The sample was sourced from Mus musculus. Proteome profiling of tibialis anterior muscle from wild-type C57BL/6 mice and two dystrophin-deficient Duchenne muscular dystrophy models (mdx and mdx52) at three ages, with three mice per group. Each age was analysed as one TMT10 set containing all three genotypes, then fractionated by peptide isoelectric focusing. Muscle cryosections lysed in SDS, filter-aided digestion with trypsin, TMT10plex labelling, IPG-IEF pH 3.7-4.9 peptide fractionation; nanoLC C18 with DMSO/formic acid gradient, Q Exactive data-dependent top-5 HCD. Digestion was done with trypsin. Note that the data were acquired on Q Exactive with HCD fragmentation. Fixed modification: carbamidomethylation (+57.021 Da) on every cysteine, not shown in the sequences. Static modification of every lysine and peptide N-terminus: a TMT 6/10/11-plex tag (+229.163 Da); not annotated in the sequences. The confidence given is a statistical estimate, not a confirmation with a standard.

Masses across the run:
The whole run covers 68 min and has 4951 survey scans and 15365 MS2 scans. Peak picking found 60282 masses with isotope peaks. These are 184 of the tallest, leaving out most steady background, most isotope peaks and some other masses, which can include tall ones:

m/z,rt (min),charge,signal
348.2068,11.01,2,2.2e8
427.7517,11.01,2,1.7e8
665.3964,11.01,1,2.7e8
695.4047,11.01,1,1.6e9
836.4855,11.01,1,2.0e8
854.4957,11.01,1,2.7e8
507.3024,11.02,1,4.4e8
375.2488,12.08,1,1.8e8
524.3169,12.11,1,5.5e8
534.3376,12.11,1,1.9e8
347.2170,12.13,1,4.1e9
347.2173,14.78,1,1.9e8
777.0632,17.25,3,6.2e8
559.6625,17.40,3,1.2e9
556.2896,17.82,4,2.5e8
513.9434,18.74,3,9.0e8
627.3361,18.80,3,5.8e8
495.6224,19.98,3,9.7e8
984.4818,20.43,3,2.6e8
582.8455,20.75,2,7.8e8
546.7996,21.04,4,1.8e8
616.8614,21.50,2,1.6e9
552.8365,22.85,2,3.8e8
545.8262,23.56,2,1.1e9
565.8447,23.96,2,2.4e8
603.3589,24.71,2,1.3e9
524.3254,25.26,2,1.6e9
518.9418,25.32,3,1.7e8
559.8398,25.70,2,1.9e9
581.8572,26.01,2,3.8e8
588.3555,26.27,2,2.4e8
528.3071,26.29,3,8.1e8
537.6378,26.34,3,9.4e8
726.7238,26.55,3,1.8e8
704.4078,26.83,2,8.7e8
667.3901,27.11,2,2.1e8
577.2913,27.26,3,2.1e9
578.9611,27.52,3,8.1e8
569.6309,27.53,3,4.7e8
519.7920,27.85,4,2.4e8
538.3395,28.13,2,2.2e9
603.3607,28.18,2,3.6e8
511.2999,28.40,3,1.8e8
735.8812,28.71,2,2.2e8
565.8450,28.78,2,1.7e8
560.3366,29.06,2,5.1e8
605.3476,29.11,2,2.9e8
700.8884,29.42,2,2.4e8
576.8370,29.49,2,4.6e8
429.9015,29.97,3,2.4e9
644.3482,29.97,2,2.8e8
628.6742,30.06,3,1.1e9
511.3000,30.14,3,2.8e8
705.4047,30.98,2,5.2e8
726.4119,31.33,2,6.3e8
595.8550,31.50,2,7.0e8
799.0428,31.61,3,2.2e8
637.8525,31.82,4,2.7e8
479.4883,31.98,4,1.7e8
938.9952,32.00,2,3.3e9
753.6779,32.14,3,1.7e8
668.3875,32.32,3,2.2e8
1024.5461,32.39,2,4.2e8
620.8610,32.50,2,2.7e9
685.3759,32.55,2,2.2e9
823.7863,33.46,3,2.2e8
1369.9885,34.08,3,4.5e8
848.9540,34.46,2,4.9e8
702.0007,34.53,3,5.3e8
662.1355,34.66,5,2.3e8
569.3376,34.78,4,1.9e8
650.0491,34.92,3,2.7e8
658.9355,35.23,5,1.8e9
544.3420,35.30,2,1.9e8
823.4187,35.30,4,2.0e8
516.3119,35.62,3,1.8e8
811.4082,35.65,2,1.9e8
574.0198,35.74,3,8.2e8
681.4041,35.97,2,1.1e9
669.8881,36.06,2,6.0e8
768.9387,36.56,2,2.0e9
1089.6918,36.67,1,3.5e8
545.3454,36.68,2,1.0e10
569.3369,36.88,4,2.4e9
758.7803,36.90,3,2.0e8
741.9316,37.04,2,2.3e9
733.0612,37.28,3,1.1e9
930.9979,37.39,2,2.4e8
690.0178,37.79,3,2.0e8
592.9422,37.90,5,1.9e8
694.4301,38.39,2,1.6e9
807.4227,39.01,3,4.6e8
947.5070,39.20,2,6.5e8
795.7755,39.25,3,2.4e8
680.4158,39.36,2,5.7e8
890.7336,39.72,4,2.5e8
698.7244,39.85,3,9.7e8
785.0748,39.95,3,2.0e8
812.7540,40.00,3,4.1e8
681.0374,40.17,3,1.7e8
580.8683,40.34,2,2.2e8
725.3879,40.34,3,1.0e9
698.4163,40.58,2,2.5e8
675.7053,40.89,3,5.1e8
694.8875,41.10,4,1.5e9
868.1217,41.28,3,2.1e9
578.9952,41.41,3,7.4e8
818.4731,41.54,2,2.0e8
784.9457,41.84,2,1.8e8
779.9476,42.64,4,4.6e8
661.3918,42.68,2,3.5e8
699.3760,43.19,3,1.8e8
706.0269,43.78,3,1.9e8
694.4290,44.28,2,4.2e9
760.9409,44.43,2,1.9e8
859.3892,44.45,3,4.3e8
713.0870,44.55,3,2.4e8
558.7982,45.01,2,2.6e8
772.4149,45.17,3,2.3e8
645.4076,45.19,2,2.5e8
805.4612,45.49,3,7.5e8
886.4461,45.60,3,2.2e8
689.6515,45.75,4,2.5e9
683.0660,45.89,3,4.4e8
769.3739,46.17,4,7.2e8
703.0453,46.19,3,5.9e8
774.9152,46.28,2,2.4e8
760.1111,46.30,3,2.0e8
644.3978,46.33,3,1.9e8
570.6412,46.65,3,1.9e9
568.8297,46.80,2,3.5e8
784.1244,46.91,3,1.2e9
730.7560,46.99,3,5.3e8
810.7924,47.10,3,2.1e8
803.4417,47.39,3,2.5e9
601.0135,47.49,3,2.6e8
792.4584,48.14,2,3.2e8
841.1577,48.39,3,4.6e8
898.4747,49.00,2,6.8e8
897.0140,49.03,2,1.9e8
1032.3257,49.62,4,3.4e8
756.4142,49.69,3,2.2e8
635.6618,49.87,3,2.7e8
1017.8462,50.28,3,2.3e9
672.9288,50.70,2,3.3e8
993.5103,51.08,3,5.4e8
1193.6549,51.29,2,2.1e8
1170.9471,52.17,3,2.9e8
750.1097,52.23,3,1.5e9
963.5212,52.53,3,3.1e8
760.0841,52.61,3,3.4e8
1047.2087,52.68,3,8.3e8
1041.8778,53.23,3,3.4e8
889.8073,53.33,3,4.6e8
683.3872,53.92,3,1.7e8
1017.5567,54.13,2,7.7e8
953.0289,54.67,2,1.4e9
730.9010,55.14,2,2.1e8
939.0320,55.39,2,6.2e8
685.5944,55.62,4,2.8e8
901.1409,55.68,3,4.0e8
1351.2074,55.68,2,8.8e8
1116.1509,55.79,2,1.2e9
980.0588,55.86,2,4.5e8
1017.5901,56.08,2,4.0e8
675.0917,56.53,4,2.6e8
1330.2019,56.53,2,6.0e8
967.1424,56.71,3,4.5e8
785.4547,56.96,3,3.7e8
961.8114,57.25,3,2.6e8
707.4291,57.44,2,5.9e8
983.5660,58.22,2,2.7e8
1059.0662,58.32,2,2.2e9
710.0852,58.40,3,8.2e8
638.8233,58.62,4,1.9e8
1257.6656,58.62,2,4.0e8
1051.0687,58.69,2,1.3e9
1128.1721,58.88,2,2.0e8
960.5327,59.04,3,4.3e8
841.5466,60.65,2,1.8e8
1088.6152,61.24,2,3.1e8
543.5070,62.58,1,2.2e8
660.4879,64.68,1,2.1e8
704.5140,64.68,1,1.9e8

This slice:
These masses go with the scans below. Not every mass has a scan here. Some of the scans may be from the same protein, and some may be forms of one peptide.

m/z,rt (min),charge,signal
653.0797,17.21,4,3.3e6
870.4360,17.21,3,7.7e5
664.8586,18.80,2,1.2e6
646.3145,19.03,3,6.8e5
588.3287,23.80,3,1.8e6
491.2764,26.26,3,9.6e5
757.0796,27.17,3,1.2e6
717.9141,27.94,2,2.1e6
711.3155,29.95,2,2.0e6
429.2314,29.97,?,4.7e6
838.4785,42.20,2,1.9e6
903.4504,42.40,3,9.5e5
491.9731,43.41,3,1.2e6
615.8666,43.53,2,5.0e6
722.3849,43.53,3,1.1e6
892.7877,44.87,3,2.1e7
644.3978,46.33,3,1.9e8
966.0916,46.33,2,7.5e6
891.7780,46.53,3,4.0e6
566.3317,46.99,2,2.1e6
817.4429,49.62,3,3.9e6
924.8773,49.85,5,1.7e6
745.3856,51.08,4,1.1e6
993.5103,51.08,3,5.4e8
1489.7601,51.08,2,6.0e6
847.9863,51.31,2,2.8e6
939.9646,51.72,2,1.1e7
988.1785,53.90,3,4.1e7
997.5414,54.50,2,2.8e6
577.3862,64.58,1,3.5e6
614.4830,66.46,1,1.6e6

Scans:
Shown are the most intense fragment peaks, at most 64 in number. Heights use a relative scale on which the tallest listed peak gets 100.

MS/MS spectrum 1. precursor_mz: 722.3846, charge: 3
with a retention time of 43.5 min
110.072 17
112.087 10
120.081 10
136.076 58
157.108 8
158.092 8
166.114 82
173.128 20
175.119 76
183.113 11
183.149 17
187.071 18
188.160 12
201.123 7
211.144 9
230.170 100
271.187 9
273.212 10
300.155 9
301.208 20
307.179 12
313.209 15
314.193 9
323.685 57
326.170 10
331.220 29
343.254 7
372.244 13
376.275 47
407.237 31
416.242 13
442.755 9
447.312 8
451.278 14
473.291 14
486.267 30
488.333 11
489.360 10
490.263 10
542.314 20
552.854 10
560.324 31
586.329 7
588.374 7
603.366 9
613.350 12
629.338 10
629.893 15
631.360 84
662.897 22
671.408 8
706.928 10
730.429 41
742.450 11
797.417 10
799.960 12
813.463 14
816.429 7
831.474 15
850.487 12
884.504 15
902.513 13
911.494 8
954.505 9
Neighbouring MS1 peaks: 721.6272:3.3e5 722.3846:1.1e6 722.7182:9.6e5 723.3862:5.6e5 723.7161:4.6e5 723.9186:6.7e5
Fragment matches: imm(R-NH3) 112.087 | imm(Y) 136.076 | y1-H2O 157.108 | y1-NH3 158.092 | y2 2+ 166.114 | internal-VT-CO 173.128 | y1 175.119 | internal-VT-H2O 183.113 | internal-PL-CO 183.149 | internal-VT 201.123 | internal-PL 211.144 | intact tag 230.170 | a1 273.212 | b1 301.208 | y2-H2O 313.209 | y2-NH3 314.193 | y5 2+ 323.685 | internal-PLD 326.170 | y2 331.220 | b2 372.244 | b3 473.291 | y8 2+ 486.267 | b4-H2O 542.314 | b4 560.324 | a5 603.366 | b5-H2O 613.350 | y5-NH3 629.338 | b5 631.360 | b6 730.429 | b7-H2O 813.463 | b7 831.474 | b8-H2O 884.504 | b8 902.513 | y8-NH3 954.505
Candidates:
  AATSAVTAYEPLDSLDRR, confident, 99%
From: RNA-binding protein 15 (Rbm15, Q0VBL3)

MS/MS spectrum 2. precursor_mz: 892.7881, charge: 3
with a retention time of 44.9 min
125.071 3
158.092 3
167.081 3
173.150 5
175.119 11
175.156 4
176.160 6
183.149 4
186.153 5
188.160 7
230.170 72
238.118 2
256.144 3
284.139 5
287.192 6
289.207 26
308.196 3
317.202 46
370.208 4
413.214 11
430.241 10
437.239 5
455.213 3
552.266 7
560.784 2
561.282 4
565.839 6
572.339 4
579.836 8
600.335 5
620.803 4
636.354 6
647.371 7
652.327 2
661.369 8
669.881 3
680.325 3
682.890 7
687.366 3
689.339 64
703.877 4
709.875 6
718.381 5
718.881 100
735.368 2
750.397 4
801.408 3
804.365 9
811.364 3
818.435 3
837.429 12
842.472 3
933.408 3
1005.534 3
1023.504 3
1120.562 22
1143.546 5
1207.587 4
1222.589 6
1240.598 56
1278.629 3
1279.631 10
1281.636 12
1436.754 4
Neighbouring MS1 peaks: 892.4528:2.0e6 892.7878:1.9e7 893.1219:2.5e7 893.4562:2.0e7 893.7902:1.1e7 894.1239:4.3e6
Fragment matches: y1-NH3 158.092 | y1 175.119 | intact tag 230.170 | internal-PW-CO 256.144 | internal-PW 284.139 | a1 289.207 | internal-PPL 308.196 | b1 317.202 | y4-NH3 413.214 | y4 430.241 | internal-PPLE 437.239 | internal-PLED 455.213 | internal-PPLED 552.266 | y5 561.282 | a3 572.339 | b6 2+ 579.836 | b3 600.335 | y12 2+ 620.803 | internal-KYD 636.354 | b7 2+ 661.369 | b4 687.366 | y7 689.339 | b8-H2O 2+ 709.875 | b8 2+ 718.881 | internal-NKYD 750.397 | b5 801.408 | y8 804.365 | internal-PWSNK 842.472 | y9 933.408 | internal-PWSNKY 1005.534 | y11 1143.546 | b18-NH3 2+ 1207.587 | y12-H2O 1222.589 | y12 1240.598 | b8 1436.754
Candidates:
  SPWSNKYDPPLEDGAMPSAR, confident, 99%
From: F-actin-capping protein subunit beta (Capzb, P47757)

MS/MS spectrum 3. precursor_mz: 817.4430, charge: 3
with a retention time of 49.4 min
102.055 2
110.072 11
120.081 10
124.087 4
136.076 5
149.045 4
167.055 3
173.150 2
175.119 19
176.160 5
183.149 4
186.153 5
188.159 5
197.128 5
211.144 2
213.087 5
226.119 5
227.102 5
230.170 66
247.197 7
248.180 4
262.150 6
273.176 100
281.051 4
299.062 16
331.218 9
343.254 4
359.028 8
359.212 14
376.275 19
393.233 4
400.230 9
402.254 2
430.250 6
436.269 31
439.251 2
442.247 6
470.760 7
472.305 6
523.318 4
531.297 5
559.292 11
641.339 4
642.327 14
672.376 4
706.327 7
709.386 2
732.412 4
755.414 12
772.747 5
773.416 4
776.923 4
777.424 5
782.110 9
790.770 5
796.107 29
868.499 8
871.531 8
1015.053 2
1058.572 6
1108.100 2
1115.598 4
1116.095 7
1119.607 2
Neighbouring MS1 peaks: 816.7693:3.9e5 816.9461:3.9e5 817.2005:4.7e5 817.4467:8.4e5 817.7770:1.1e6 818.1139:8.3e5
Fragment matches: imm(E) 102.055 | imm(F) 120.081 | y1 175.119 | intact tag 230.170 | a1 331.218 | b1 359.212 | y3 400.230 | a2 402.254 | b2 430.250 | y5 2+ 436.269 | a3 531.297 | b3 559.292 | b4-CH4SO 642.327 | b4 706.327 | y11 2+ 709.386 | b5-CH4SO 755.414 | prec-CH4SO 3+ 796.107 | b6-CH4SO 868.499 | y5 871.531
Candidates:
  EAEM(+15.99)LLTGGFGLDKNPQR, probable, 90%
From: Eukaryotic elongation factor 2 kinase (Eef2k, O08796)

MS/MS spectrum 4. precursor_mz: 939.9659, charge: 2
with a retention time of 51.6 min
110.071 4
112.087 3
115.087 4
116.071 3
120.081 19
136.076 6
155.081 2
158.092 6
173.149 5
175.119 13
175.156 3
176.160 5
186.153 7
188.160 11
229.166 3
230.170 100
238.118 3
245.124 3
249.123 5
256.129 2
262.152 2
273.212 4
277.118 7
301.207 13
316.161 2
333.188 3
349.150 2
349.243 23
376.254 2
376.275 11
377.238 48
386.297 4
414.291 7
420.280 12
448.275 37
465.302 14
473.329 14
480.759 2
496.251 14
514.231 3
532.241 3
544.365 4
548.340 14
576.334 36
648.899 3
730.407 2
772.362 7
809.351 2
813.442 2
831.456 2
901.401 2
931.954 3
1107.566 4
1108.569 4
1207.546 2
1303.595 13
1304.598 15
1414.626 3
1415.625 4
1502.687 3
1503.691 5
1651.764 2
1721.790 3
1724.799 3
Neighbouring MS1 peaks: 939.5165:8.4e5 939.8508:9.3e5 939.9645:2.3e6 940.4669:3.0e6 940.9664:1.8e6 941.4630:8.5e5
Fragment matches: imm(R-NH3) 112.087 | imm(F) 120.081 | imm(Y) 136.076 | internal-PG 155.081 | y1-NH3 158.092 | y1 175.119 | intact tag 230.170 | internal-PGT-H2O 238.118 | y2-NH3 245.124 | internal-TF 249.123 | internal-PGT 256.129 | y2 262.152 | internal-FE 277.118 | y3-NH3 316.161 | y3 333.188 | a1 349.243 | b1 377.238 | a2 420.280 | b2 448.275 | y4 496.251 | internal-PGTFE 532.241 | a3 548.340 | b3 576.334 | b5 730.407 | y6 772.362 | b6-H2O 813.442 | b6 831.456 | y7 901.401 | b8 1107.566 | b8 isotope 1108.569 | y11 1303.595 | y11 isotope 1304.598 | y12-NH3 1414.626 | y12-NH3 isotope 1415.625 | y13 1502.687 | y13 isotope 1503.691
Candidates:
  FAQPGTFEFEYASR, confident, 99%
From: Paraspeckle component 1 (Pspc1, Q8R326)

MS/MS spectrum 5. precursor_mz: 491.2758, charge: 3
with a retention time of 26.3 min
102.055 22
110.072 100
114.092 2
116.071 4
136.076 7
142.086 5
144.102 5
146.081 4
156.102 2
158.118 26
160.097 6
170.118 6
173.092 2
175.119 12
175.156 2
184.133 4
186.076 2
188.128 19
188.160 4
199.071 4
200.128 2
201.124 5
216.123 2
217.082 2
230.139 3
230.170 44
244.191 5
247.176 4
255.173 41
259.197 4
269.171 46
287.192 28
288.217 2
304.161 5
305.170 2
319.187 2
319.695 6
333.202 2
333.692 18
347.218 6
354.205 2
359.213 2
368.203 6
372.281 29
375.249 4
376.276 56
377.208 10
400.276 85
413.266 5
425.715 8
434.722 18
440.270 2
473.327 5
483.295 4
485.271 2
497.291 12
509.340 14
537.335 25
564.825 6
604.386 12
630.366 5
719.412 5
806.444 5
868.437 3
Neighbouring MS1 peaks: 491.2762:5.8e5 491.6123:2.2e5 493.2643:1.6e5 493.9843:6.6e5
Fragment matches: imm(E) 102.055 | imm(H) 110.072 | internal-ES-H2O 199.071 | internal-ES 217.082 | intact tag 230.170 | a1 259.197 | b3 2+ 269.171 | b1 287.192 | b4 2+ 333.692 | b5-H2O 2+ 368.203 | a2 372.281 | y1 376.276 | b5 2+ 377.208 | b2 400.276 | b6-H2O 2+ 425.715 | b6 2+ 434.722 | prec-H2O 3+ 485.271 | a3 509.340 | b3 537.335 | y3 604.386 | y4 719.412 | y5 806.444 | b6 868.437
Candidates:
  GLHESDLDK, confident, 99%
From: 2-oxoglutarate dehydrogenase complex component E1 (Ogdh, Q60597)

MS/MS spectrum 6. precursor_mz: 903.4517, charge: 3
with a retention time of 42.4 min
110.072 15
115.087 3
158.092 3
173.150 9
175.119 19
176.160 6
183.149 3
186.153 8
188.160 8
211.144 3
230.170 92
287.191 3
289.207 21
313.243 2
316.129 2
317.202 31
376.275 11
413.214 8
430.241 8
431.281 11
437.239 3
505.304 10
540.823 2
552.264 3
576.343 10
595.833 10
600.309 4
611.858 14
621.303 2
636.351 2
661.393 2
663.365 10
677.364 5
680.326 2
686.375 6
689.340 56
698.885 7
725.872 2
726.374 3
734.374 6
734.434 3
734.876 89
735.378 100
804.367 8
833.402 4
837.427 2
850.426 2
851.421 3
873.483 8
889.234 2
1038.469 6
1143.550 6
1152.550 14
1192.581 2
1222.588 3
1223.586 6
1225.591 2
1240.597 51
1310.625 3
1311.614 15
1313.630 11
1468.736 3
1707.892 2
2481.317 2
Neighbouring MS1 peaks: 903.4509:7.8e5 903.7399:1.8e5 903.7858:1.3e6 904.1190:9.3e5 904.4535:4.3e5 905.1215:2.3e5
Relative to scan 2, this peptide measures about 31.99 Da heavier. The peaks in common include that scan's b1, y1, y4, y7, y8, y11 and y12. Shifted by that mass, divided by the ion's charge: scan 2's b5 to 833.402, b6 2+ to 595.833, b7 2+ to 677.364, b8 to 1468.736, b8 2+ to 734.876.
Fragment matches: y1-NH3 158.092 | y1 175.119 | internal-PL-CO 183.149 | internal-PL 211.144 | intact tag 230.170 | a1 289.207 | internal-PW(+31.99) 316.129 | b1 317.202 | y4-NH3 413.214 | y4 430.241 | internal-PPLE 437.239 | internal-PPLED 552.264 | b6 2+ 595.833 | internal-KYD 636.351 | b7 2+ 677.364 | y7 689.340 | b8-H2O 2+ 725.872 | b8-H2O 2+ isotope 726.374 | b8 2+ 734.876 | b8 2+ isotope 735.378 | y8 804.367 | b5 833.402 | y11 1143.550 | y12-H2O 1222.588 | y12 1240.597 | b8 1468.736
Candidates:
  SPW(+31.99)SNKYDPPLEDGAMPSAR, probable, 85%
From: F-actin-capping protein subunit beta (Capzb, P47757)

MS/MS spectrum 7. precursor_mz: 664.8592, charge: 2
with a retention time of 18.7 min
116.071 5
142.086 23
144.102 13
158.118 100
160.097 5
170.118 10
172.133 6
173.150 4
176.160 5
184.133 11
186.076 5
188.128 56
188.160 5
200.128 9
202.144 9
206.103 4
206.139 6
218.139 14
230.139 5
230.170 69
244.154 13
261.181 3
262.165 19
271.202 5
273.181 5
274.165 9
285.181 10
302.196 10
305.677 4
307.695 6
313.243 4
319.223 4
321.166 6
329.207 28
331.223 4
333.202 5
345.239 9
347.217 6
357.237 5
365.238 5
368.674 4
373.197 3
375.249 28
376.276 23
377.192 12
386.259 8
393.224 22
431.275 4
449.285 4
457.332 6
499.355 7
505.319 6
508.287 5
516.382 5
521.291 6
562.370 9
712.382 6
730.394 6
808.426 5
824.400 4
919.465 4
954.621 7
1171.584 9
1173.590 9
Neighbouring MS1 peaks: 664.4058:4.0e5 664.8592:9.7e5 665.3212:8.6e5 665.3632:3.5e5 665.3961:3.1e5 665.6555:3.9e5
Fragment matches: intact tag 230.170 | a1 365.238 | y1 376.276 | y2 505.319 | b2 521.291 | y5 808.426 | b5 824.400 | y6-NH3 919.465
Candidates:
  YQSSEEK, probable, 90%
From: Shootin-1 (Shtn1, Q8K2Q9)

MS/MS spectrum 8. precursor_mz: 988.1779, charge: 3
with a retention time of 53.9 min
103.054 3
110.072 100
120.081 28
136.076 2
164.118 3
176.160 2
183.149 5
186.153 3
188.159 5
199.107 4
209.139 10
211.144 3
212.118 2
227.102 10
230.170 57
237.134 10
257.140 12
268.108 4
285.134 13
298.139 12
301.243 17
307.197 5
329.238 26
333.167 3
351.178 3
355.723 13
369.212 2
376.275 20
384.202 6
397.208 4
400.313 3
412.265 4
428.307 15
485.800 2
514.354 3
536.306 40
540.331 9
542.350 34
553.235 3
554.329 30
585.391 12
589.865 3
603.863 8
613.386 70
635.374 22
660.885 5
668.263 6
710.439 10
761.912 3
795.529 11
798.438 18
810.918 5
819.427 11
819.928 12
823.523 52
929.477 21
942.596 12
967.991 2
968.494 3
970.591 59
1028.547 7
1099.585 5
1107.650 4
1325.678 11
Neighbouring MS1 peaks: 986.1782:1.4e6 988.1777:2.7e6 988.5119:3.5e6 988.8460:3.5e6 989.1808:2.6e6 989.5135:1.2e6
Fragment matches: imm(H) 110.072 | imm(F) 120.081 | imm(Y) 136.076 | internal-PI-CO 183.149 | internal-PE-CO 199.107 | internal-HV-CO 209.139 | internal-PI 211.144 | internal-PE 227.102 | intact tag 230.170 | internal-HV 237.134 | internal-FH-CO 257.140 | internal-FH 285.134 | internal-PEA 298.139 | a1 301.243 | b1 329.238 | internal-HVN 351.178 | y1 376.275 | internal-FHV 384.202 | internal-PEAV 397.208 | a2 400.313 | b2 428.307 | a3 514.354 | y2 536.306 | b3 542.350 | b8 2+ 554.329 | a4 585.391 | b9 2+ 603.863 | b4 613.386 | y3 635.374 | b10 2+ 660.885 | b5 710.439 | b12 2+ 761.912 | a6 795.529 | y4 798.438 | b13-NH3 2+ 810.918 | b13 2+ 819.427 | b13 2+ isotope 819.928 | b6 823.523 | y5 929.477 | a7 942.596 | b16 2+ 967.991 | b16 2+ isotope 968.494 | b7 970.591 | y6 1028.547 | y7 1099.585 | b8 1107.650 | y9 1325.678
Candidates:
  VVNAPIFHVNSDDPEAVMYVCK, confident, 99%
From: 2-oxoglutarate dehydrogenase complex component E1 (Ogdh, Q60597)

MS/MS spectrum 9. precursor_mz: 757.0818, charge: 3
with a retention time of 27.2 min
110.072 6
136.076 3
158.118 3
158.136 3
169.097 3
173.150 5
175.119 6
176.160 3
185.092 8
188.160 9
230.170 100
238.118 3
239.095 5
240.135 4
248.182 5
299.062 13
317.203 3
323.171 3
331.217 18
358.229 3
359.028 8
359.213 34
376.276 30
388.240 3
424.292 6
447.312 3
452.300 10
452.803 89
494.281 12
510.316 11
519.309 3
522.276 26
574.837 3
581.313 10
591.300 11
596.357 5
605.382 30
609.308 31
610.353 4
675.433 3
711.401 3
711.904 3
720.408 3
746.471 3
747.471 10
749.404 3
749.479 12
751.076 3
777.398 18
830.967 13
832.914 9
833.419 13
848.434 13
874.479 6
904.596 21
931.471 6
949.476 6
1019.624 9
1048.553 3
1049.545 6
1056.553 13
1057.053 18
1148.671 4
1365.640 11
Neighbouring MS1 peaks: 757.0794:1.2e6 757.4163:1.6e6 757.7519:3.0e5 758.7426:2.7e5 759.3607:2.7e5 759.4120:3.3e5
Fragment matches: imm(Y) 136.076 | internal-PA 169.097 | internal-SP 185.092 | intact tag 230.170 | internal-PAA 240.135 | a1 331.217 | b1 359.213 | y1 376.276 | y4 2+ 424.292 | y5 2+ 452.803 | a2 494.281 | y6 2+ 510.316 | b2 522.276 | y7 2+ 574.837 | a3 581.313 | b3-H2O 591.300 | b3 609.308 | y8 2+ 610.353 | y10 2+ 711.401 | y10 2+ isotope 711.904 | a5 749.404 | prec-H2O 3+ 751.076 | b5 777.398 | y13 2+ 830.967 | b6 848.434 | y14 2+ 874.479 | y5 904.596 | b7-H2O 931.471 | b7 949.476 | y6 1019.624 | y7 1148.671 | b11 1365.640
Candidates:
  EYSPAATTAEN(+0.98)GGGKK, confident, 99%
From: Sodium/potassium-transporting ATPase subunit alpha-2 (Atp1a2, Q6PIE5)

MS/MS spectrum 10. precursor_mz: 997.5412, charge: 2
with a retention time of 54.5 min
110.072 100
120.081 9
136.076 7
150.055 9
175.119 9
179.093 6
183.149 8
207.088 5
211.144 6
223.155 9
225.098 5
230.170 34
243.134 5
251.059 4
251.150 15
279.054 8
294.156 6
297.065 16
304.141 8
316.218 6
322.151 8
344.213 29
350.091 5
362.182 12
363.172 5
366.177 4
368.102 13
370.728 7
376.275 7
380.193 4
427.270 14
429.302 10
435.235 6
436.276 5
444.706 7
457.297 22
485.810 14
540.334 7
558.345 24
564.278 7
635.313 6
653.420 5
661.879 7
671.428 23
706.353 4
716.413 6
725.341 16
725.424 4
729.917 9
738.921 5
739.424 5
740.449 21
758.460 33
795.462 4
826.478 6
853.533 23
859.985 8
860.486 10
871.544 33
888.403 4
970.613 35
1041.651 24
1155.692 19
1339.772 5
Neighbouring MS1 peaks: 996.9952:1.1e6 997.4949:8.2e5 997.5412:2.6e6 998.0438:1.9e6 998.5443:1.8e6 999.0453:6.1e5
Fragment matches: imm(H) 110.072 | internal-SH-H2O 207.088 | internal-HL-CO 223.155 | internal-SH 225.098 | intact tag 230.170 | internal-LE 243.134 | internal-HL 251.150 | internal-PSH-H2O 304.141 | a1 316.218 | internal-PSH 322.151 | b1 344.213 | internal-HLE-H2O 362.182 | internal-HLE 380.193 | a2 429.302 | internal-PSHL 435.235 | b2 457.297 | b3-H2O 540.334 | b3 558.345 | internal-PSHLE 564.278 | internal-PSHLEA 635.313 | b4-H2O 653.420 | b4 671.428 | b12-H2O 2+ 729.917 | b12 2+ 738.921 | b12 2+ isotope 739.424 | b5-H2O 740.449 | b5 758.460 | b13 2+ 795.462 | b6-H2O 853.533 | b14 2+ 859.985 | b14 2+ isotope 860.486 | b6 871.544 | b7 970.613 | b8 1041.651 | b9 1155.692 | b11 1339.772
Candidates:
  NITLSLVANPSHLEAAD, confident, 99%
From: 2-oxoglutarate dehydrogenase complex component E1 (Ogdh, Q60597)

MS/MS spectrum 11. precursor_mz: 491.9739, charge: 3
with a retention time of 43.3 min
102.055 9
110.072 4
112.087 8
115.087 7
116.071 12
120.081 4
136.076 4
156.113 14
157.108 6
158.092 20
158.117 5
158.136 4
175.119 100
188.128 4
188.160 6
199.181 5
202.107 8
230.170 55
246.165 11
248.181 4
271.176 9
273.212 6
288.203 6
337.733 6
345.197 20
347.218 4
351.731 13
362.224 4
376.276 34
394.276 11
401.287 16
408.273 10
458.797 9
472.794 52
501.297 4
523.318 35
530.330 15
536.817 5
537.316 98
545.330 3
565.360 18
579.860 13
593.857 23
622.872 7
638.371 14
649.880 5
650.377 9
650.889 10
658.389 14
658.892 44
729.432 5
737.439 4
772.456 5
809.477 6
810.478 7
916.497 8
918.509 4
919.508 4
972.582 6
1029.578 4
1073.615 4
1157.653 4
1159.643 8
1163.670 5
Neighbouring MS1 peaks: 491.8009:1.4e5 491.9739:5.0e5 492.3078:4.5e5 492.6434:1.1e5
Fragment matches: imm(E) 102.055 | imm(R-NH3) 112.087 | y1-H2O 157.108 | y1-NH3 158.092 | y1 175.119 | intact tag 230.170 | y2-NH3 271.176 | y2 288.203 | b1 345.197 | b2 2+ 351.731 | y3 401.287 | b3 2+ 408.273 | b4 2+ 472.794 | y4 530.330 | b5 2+ 537.316 | y7 2+ 565.360 | b6 2+ 593.857 | internal-KLEE 729.432 | y6 772.456 | b5 1073.615
Candidates:
  DKLEEILR, possible, 50%
  DKLEELIR, possible, 50%
From: U2 snRNP-associated SURP motif-containing protein (U2surp, Q6NV83) (or a close relative)

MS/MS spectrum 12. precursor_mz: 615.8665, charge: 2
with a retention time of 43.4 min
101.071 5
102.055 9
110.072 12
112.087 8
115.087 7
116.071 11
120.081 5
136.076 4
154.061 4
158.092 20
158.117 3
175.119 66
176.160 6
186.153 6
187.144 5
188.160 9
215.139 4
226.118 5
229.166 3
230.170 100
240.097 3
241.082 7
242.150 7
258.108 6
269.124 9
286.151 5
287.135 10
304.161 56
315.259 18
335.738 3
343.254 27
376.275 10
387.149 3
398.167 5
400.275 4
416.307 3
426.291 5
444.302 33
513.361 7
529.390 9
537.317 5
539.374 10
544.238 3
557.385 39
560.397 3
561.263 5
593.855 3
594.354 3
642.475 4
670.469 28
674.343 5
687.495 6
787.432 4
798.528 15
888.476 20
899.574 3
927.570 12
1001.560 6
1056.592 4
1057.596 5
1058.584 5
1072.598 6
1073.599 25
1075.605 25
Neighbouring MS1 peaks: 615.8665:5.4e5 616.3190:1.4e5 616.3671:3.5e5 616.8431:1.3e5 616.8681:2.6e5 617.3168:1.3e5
Fragment matches: imm(Q) 101.071 | imm(E) 102.055 | imm(R-NH3) 112.087 | y1-NH3 158.092 | y1 175.119 | internal-TI-CO 187.144 | internal-TI 215.139 | intact tag 230.170 | internal-QE-H2O 240.097 | internal-LQ 242.150 | internal-QE 258.108 | y2-H2O 286.151 | y2-NH3 287.135 | y2 304.161 | a1 315.259 | b1 343.254 | internal-QEE 387.149 | a2 416.307 | b2-H2O 426.291 | b2 444.302 | a3 529.390 | b3-H2O 539.374 | y4-NH3 544.238 | b3 557.385 | y4 561.263 | a4 642.475 | b4 670.469 | y5 674.343 | y6 787.432 | b5 798.528 | y7 888.476 | a6 899.574 | b6 927.570
Candidates:
  LTILQEER, confident, 99%
From: Golgb1 protein (Golgb1, B2RWW2)

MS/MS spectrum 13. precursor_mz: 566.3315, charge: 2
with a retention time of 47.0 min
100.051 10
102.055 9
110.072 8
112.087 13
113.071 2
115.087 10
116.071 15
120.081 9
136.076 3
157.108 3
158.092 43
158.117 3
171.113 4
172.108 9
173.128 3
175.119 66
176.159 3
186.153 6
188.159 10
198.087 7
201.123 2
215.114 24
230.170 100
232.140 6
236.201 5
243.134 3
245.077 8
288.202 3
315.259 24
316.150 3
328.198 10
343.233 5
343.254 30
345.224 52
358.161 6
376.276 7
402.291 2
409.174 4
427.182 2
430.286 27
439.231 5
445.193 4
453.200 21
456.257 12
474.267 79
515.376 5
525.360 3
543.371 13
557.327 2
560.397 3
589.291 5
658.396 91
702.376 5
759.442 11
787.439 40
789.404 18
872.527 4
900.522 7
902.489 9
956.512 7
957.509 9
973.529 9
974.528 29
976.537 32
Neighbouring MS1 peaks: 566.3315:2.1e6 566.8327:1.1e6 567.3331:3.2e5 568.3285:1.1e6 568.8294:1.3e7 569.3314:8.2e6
Fragment matches: imm(E) 102.055 | imm(R-NH3) 112.087 | y1-H2O 157.108 | y1-NH3 158.092 | internal-LG 171.113 | internal-SL-CO 173.128 | y1 175.119 | internal-SL 201.123 | y2-NH3 215.114 | intact tag 230.170 | y2 232.140 | internal-EL 243.134 | internal-DE 245.077 | a1 315.259 | internal-SLD 316.150 | y3-NH3 328.198 | b1 343.254 | y3 345.224 | internal-LDE 358.161 | a2 402.291 | b2 430.286 | internal-SLDE 445.193 | y4-H2O 456.257 | y4 474.267 | a3 515.376 | b3-H2O 525.360 | b3 543.371 | prec-H2O 2+ 557.327 | y5 589.291 | b4 658.396 | y6 702.376 | a5 759.442 | b5 787.439 | y7 789.404 | a6 872.527 | b6 900.522
Candidates:
  LSLDELGR, confident, 99%
From: Sodium/potassium-transporting ATPase subunit alpha-2 (Atp1a2, Q6PIE5)

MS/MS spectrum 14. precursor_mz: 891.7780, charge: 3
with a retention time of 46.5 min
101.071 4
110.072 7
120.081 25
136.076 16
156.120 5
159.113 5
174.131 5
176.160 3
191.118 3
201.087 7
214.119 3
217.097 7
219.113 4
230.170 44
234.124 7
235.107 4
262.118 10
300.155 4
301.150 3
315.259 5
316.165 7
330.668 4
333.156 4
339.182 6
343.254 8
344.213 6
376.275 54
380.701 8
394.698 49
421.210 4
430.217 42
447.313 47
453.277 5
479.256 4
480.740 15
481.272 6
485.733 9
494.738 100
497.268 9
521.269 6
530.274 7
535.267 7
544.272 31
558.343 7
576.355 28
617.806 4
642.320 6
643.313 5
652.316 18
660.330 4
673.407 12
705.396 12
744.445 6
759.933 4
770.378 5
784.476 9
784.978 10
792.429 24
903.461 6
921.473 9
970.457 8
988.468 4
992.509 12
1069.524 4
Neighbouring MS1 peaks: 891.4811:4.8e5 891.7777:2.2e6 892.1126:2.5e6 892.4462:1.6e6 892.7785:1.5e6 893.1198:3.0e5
Fragment matches: imm(Q) 101.071 | imm(H) 110.072 | imm(F) 120.081 | imm(Y) 136.076 | internal-FA-CO 191.118 | internal-AE 201.087 | internal-VN 214.119 | internal-FS-H2O 217.097 | internal-FA 219.113 | intact tag 230.170 | internal-NF-CO 234.124 | internal-FS 235.107 | internal-NF 262.118 | internal-AEV 300.155 | internal-SVN 301.150 | b3 2+ 330.668 | internal-NFA 333.156 | b1 344.213 | y1 376.275 | b4 2+ 394.698 | b5-H2O 2+ 421.210 | b5 2+ 430.217 | y2 447.313 | b2-H2O 479.256 | b6-H2O 2+ 485.733 | b6 2+ 494.738 | b2 497.268 | b7-H2O 2+ 535.267 | b7 2+ 544.272 | y3-H2O 558.343 | y3 576.355 | b8 2+ 617.806 | b3-H2O 642.320 | b9-H2O 2+ 652.316 | b3 660.330 | y4 705.396 | b4-H2O 770.378 | y5 792.429 | y6-H2O 903.461 | y6 921.473 | b6-H2O 970.457 | b6 988.468 | y7 992.509 | b7-H2O 1069.524
Candidates:
  NH(+15.99)YQAEVFSVNFAESEEAK, likely, 75%
From: Alpha-1-antitrypsin 1-1 (Serpina1a, P07758) (or a close relative), if the peptide is right

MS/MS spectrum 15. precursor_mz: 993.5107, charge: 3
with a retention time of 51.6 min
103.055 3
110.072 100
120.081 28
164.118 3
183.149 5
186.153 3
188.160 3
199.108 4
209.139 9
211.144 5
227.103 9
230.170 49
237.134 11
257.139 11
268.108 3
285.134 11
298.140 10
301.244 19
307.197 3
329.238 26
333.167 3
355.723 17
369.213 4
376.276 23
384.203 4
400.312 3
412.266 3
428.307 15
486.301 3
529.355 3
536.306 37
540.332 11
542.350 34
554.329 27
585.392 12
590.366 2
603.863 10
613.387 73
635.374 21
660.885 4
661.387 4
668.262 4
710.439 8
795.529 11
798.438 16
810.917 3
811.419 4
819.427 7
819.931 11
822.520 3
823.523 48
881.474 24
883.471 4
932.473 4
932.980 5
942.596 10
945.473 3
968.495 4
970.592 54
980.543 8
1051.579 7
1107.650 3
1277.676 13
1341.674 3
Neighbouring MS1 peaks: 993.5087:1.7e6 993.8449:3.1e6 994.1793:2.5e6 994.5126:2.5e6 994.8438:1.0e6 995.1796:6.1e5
Compared with scan 8, this peptide measures about 16.00 Da heavier. The peaks in common include that scan's b8 2+, b9 2+, b10 2+, b13 2+, y1, y2, y3 and y4. Shifted by that mass: scan 8's y5 to 945.473, y9 to 1341.674.
Fragment matches: imm(H) 110.072 | imm(F) 120.081 | internal-PI-CO 183.149 | internal-PE-CO 199.108 | internal-HV-CO 209.139 | internal-PI 211.144 | internal-PE 227.103 | intact tag 230.170 | internal-HV 237.134 | internal-FH-CO 257.139 | internal-FH 285.134 | internal-PEA 298.140 | a1 301.244 | b1 329.238 | y1 376.276 | internal-FHV 384.203 | a2 400.312 | b2 428.307 | y2 536.306 | b3 542.350 | b8 2+ 554.329 | a4 585.392 | b9 2+ 603.863 | b4 613.387 | y3 635.374 | b10 2+ 660.885 | b10 2+ isotope 661.387 | b5 710.439 | a6 795.529 | y4 798.438 | b13-NH3 2+ 810.917 | b13-NH3 2+ isotope 811.419 | b13 2+ 819.427 | b13 2+ isotope 819.931 | b6 823.523 | y5-CH4SO 881.474 | b15 2+ 932.473 | b15 2+ isotope 932.980 | a7 942.596 | y5 945.473 | b7 970.592 | y6-CH4SO 980.543 | y7-CH4SO 1051.579 | b8 1107.650 | y9-CH4SO 1277.676 | y9 1341.674
Candidates:
  VVNAPIFHVNSDDPEAVM(+15.99)YVCK, confident, 99%
From: 2-oxoglutarate dehydrogenase complex component E1 (Ogdh, Q60597)

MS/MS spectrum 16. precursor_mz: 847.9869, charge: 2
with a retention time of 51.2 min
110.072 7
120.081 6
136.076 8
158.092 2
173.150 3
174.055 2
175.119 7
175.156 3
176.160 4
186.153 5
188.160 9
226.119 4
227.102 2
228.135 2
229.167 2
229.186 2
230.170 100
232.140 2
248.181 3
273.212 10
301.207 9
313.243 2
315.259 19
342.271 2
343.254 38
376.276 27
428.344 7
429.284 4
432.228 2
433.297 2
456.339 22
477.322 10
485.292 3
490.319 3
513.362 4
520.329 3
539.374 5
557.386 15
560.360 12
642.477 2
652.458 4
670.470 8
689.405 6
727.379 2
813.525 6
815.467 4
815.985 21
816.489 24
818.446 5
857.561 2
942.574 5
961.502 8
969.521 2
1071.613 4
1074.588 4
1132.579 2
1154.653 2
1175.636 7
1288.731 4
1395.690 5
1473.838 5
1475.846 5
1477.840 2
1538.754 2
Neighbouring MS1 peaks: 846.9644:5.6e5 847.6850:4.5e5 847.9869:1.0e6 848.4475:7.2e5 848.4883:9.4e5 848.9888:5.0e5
Fragment matches: intact tag 230.170 | a1 315.259 | b1 343.254 | y1 376.276 | a2 428.344 | b2 456.339 | y2 477.322 | b3-H2O 539.374 | b3 557.386 | y3-CH4SO 560.360 | a4 642.477 | b4-H2O 652.458 | b4 670.470 | y4-CH4SO 689.405 | b5 813.525 | prec-CH4SO 2+ 815.985 | prec-CH4SO 2+ isotope 816.489 | y5-CH4SO 818.446 | b6 942.574 | y6-CH4SO 961.502 | b7 1071.613 | y7-CH4SO 1074.588 | b8-CH4SO 1154.653 | y8-CH4SO 1175.636
Candidates:
  LITLE(+14.02)EEM(+15.99)TK, probable, 85%
From: Protein disulfide-isomerase (P4hb, P09103)

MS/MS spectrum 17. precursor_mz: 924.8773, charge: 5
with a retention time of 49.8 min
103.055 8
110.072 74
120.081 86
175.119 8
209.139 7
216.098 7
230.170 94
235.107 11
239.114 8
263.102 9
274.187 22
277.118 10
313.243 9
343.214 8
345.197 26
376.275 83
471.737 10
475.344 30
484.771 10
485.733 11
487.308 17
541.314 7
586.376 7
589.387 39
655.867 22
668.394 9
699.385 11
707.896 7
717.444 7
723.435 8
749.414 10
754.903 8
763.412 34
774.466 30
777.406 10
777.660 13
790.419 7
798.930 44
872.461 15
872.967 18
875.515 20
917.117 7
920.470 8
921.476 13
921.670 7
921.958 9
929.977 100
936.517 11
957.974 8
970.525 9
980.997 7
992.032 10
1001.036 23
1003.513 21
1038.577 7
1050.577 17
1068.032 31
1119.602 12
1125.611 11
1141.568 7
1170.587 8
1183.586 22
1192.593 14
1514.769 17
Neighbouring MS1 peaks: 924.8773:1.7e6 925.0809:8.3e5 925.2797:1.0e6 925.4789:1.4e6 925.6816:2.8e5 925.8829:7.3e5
Fragment matches: imm(H) 110.072 | imm(F) 120.081 | internal-QS 216.098 | intact tag 230.170 | internal-FD-CO 235.107 | internal-TH 239.114 | internal-FD 263.102 | internal-FE 277.118 | b4 2+ 343.214 | b1 345.197 | y1 376.275 | y2 475.344 | b7 2+ 484.771 | internal-EK 487.308 | b8 2+ 541.314 | internal-VEK 586.376 | y3 589.387 | b10 2+ 655.867 | b4-NH3 668.394 | b11 2+ 699.385 | y4 717.444 | internal-HVEK 723.435 | b12-NH3 2+ 754.903 | b12 2+ 763.412 | y5 774.466 | b13-NH3 2+ 790.419 | b13 2+ 798.930 | b14 2+ 872.461 | b14 2+ isotope 872.967 | y6 875.515 | b15 2+ 929.977 | y12 2+ 936.517 | y13-H2O 2+ 992.032 | y13 2+ 1001.036 | b16 2+ 1003.513 | y7 1038.577 | y14 2+ 1050.577 | b17 2+ 1068.032 | y8 1125.611 | b18 2+ 1141.568 | b19-NH3 2+ 1183.586 | y11 1514.769
Candidates:
  DLARPGEITQSQAFDFEFTHVEKPYESYTGQNVK isolated at M+1, confident, 99%
From: Vacuolar protein sorting-associated protein 26B (Vps26b, Q8C0E2)

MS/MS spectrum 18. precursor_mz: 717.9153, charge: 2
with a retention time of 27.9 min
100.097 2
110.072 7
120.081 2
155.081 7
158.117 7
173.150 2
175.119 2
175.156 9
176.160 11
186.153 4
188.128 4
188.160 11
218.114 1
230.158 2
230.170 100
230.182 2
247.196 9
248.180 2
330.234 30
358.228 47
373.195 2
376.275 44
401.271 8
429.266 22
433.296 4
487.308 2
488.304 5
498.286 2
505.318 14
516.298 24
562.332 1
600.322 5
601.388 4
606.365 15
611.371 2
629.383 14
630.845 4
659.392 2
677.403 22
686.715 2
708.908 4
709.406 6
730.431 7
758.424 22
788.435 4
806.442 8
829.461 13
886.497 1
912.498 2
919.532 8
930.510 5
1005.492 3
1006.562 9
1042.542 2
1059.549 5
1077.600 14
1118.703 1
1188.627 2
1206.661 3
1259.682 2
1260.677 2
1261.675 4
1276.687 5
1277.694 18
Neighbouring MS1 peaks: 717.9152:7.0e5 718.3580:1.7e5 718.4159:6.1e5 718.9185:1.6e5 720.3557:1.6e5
Fragment matches: intact tag 230.170 | a1 330.234 | b1 358.228 | y1 376.275 | a2 401.271 | b2 429.266 | y2-H2O 487.308 | a3 488.304 | b3-H2O 498.286 | y2 505.318 | b3 516.298 | a4 601.388 | y3 606.365 | b4-H2O 611.371 | b4 629.383 | y4-H2O 659.392 | y4 677.403 | prec-H2O 2+ 708.908 | prec-NH3 2+ 709.406 | a5 730.431 | b5 758.424 | y5-H2O 788.435 | y5 806.442 | b6 829.461 | b7-H2O 912.498 | y6 919.532 | b7 930.510 | y7 1006.562 | b8 1059.549 | y8 1077.600
Candidates:
  QASLEATEK, confident, 99%
From: Golgb1 protein (Golgb1, B2RWW2)

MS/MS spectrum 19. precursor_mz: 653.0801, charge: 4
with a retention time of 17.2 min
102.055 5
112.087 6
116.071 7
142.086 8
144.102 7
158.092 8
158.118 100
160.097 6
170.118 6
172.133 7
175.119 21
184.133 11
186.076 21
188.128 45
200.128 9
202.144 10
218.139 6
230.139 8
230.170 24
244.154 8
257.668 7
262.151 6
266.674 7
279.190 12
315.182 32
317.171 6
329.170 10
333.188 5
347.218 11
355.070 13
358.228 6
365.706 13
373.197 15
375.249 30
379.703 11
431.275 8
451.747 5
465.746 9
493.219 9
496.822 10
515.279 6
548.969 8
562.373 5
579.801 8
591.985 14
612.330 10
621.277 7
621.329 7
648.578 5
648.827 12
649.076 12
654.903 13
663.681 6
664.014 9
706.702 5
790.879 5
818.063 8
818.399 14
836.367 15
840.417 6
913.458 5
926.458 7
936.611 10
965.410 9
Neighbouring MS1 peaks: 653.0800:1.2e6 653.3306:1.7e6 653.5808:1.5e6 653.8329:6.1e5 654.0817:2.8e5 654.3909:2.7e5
Fragment matches: imm(E) 102.055 | imm(R-NH3) 112.087 | y1-NH3 158.092 | y1 175.119 | intact tag 230.170 | b2 2+ 257.668 | y2 262.151 | b3 2+ 315.182 | y3 333.188 | b1 358.228 | b4 2+ 379.703 | b6 2+ 465.746 | y4 493.219 | b7 2+ 515.279 | b10 3+ 548.969 | b8 2+ 579.801 | b11 3+ 591.985 | b3-NH3 612.330 | y5 621.277 | prec-H2O 4+ 648.578 | prec-NH3 4+ 648.827 | prec-NH3 4+ isotope 649.076 | b13 3+ 663.681 | b13 3+ isotope 664.014 | y11 2+ 790.879 | y7 836.367 | y12 2+ 840.417 | b6-NH3 913.458 | y14 2+ 926.458 | y8 965.410
Candidates:
  QRDETAVEKEESQQCASR, confident, 99%
From: Cardiac-enriched FHL2-interacting protein (CEFIP, D3Z1D3)

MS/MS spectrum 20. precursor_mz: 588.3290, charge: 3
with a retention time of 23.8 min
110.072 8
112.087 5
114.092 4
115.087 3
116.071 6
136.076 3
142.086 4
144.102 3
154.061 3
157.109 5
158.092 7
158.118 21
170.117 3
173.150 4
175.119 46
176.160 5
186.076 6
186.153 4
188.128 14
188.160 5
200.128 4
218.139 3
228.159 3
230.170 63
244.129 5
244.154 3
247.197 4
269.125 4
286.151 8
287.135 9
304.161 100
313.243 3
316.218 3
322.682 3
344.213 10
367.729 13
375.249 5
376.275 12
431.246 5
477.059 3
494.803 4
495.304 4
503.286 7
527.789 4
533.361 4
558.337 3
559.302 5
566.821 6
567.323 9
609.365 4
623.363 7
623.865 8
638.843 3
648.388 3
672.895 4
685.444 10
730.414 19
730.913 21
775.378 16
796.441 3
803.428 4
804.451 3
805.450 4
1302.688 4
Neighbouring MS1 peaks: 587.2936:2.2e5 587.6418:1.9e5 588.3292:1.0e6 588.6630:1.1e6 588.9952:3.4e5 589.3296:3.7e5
Fragment matches: imm(R-NH3) 112.087 | y1-H2O 157.109 | y1-NH3 158.092 | y1 175.119 | intact tag 230.170 | y2-H2O 286.151 | y2-NH3 287.135 | y2 304.161 | a1 316.218 | b1 344.213 | b2 431.246 | y6 2+ 494.803 | y6 2+ isotope 495.304 | b3 559.302 | b6 2+ 566.821 | b7 2+ 623.363 | b7 2+ isotope 623.865 | b8 2+ 672.895 | internal-DKLV 685.444 | b9 2+ 730.414 | b9 2+ isotope 730.913 | b5 775.378
Candidates:
  NSQTDKLVN(+0.98)ER, confident, 99%
From: Sodium/potassium-transporting ATPase subunit alpha-2 (Atp1a2, Q6PIE5)

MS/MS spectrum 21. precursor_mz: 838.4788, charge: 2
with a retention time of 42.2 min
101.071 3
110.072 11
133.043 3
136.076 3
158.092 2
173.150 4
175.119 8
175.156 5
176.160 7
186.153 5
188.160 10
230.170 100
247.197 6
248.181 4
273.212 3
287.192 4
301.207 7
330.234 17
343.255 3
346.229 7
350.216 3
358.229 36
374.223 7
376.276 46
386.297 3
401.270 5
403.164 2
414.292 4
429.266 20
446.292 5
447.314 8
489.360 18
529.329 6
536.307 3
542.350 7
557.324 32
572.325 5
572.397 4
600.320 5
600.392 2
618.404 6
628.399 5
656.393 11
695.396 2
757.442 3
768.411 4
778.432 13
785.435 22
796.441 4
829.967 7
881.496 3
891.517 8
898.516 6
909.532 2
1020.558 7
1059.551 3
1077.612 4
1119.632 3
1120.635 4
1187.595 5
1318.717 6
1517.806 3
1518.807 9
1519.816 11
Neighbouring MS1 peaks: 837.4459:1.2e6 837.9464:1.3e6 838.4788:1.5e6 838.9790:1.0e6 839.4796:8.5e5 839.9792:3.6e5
Fragment matches: imm(Q) 101.071 | imm(C(cam)) 133.043 | intact tag 230.170 | a1 330.234 | b1 358.229 | y1 376.276 | a2 401.270 | internal-EIC 403.164 | b2 429.266 | y2 489.360 | a3 529.329 | b3 557.324 | y3-H2O 600.392 | y3 618.404 | a4 628.399 | b4 656.393 | a5 757.442 | b5-NH3 768.411 | y4 778.432 | b5 785.435 | prec-NH3 2+ 829.967 | b6-NH3 881.496 | y5 891.517 | b6 898.516 | y6 1020.558 | y7 1119.632 | y7 isotope 1120.635 | b8 1187.595 | y9 1318.717
Candidates:
  QAQVEICELK, confident, 99%
From: Golgb1 protein (Golgb1, B2RWW2)

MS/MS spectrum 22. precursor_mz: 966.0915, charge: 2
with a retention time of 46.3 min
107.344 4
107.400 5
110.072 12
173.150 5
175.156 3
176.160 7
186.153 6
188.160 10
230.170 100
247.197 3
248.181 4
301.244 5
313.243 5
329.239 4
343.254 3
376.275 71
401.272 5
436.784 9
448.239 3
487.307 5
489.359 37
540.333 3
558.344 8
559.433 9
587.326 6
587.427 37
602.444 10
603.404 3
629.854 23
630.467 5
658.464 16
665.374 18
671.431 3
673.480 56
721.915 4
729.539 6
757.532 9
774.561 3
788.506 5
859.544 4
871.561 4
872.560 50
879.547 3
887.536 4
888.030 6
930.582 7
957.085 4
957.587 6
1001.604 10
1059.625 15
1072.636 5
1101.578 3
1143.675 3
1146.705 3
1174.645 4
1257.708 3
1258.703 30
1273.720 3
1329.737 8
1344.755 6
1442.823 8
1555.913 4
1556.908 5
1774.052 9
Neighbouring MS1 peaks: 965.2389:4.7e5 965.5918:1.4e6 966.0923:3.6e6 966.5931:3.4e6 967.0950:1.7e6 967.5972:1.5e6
Fragment matches: intact tag 230.170 | y1 376.275 | y2 489.359 | a1 559.433 | b1 587.427 | y3 602.444 | b8 2+ 629.854 | a2 630.467 | b2 658.464 | b9 2+ 665.374 | y4 673.480 | b10 2+ 721.915 | a3 729.539 | b3 757.532 | y5 788.506 | y6 859.544 | b4 872.560 | y7 930.582 | prec-H2O 2+ 957.085 | prec-NH3 2+ 957.587 | b5 1001.604 | y8 1059.625 | b6 1072.636 | b7 1143.675 | y9 1174.645 | b8 1258.703 | y10 1273.720 | b9 1329.737 | y11 1344.755 | b10 1442.823 | b11 1555.913 | b11 isotope 1556.908
Candidates:
  KAVDEAADALLK, confident, 99%
From: MICOS complex subunit Mic60 (Immt, Q8CAQ8)

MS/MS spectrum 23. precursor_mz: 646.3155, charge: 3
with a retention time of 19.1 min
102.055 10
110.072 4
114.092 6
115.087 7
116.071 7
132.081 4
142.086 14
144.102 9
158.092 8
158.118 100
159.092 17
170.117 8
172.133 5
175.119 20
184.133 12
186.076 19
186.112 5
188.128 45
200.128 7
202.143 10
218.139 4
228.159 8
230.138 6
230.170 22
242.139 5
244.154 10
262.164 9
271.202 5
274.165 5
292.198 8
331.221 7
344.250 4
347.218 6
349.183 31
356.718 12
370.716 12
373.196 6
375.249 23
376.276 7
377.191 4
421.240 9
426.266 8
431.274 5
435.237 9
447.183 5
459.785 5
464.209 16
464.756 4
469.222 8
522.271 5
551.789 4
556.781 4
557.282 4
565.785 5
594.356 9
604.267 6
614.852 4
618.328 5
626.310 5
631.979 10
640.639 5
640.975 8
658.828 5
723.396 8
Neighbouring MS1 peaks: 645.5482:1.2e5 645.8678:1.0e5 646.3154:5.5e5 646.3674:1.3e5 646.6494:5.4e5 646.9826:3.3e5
Fragment matches: imm(E) 102.055 | y1-NH3 158.092 | imm(W) 159.092 | y1 175.119 | intact tag 230.170 | b3-NH3 2+ 262.164 | y3 349.183 | b5 2+ 370.716 | b2-NH3 426.266 | b6 2+ 435.237 | y4-NH3 447.183 | y4 464.209 | b8 2+ 522.271 | b9-H2O 2+ 556.781 | b9-H2O 2+ isotope 557.282 | b9 2+ 565.785 | b4-NH3 594.356 | b10 2+ 658.828 | b5-NH3 723.396
Candidates:
  RGPAEESSSWRDSSR isolated at M+1, probable, 90%
From: Eukaryotic translation initiation factor 3 subunit A (Eif3a, P23116)

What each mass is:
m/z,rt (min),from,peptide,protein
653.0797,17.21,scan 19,QRDETAVEKEESQQCASR,CEFIP
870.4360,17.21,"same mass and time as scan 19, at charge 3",QRDETAVEKEESQQCASR,CEFIP
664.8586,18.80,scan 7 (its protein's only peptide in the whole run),YQSSEEK,Shtn1 (rests on one peptide)
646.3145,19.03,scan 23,RGPAEESSSWRDSSR isolated at M+1,Eif3a
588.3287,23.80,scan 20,NSQTDKLVN(+0.98)ER,Atp1a2
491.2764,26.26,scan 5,GLHESDLDK,Ogdh
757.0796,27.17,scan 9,EYSPAATTAEN(+0.98)GGGKK,Atp1a2
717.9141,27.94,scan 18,QASLEATEK,Golgb1
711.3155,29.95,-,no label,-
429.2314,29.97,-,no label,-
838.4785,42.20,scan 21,QAQVEICELK,Golgb1
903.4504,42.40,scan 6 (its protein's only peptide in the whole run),SPW(+31.99)SNKYDPPLEDGAMPSAR,Capzb (rests on one peptide)
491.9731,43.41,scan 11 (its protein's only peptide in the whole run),DKLEEILR (I or L uncertain),U2surp (or a close relative) (rests on one peptide)
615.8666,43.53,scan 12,LTILQEER,Golgb1
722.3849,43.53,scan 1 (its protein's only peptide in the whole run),AATSAVTAYEPLDSLDRR,Rbm15 (rests on one peptide)
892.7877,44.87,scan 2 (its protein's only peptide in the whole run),SPWSNKYDPPLEDGAMPSAR,Capzb (rests on one peptide)
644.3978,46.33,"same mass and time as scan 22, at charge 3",KAVDEAADALLK,Immt
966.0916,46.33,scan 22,KAVDEAADALLK,Immt
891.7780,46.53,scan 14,NH(+15.99)YQAEVFSVNFAESEEAK (uncertain),"Serpina1a (or a close relative), if the peptide is right"
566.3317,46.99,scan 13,LSLDELGR,Atp1a2
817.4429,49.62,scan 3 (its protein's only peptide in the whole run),EAEM(+15.99)LLTGGFGLDKNPQR,Eef2k (rests on one peptide)
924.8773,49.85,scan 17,DLARPGEITQSQAFDFEFTHVEKPYESYTGQNVK isolated at M+1,Vps26b
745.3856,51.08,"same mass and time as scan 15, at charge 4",VVNAPIFHVNSDDPEAVM(+15.99)YVCK,Ogdh
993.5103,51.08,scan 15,VVNAPIFHVNSDDPEAVM(+15.99)YVCK,Ogdh
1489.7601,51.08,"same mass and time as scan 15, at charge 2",VVNAPIFHVNSDDPEAVM(+15.99)YVCK,Ogdh
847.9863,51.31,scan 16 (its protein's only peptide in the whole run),LITLE(+14.02)EEM(+15.99)TK,P4hb (rests on one peptide)
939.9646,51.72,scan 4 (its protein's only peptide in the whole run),FAQPGTFEFEYASR,Pspc1 (rests on one peptide)
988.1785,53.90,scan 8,VVNAPIFHVNSDDPEAVMYVCK,Ogdh
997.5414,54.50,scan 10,NITLSLVANPSHLEAAD,Ogdh
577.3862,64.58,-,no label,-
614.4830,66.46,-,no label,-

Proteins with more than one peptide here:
- Scans 5, 8, 10 and 15: 3 peptides of 2-oxoglutarate dehydrogenase complex component E1 (Ogdh, Q60597). These scans cover residues 176-184, 365-381 and 467-488 of its 1023 residues.
- Scans 9, 13 and 20: 3 peptides of Sodium/potassium-transporting ATPase subunit alpha-2 (Atp1a2, Q6PIE5). These scans cover residues 8-23, 44-51 and 835-845 of its 1020 residues.
- Scans 12, 18 and 21: 3 peptides of Golgb1 protein (Golgb1, B2RWW2). These scans cover residues 1445-1454, 1530-1537 and 1758-1766 of its 3238 residues.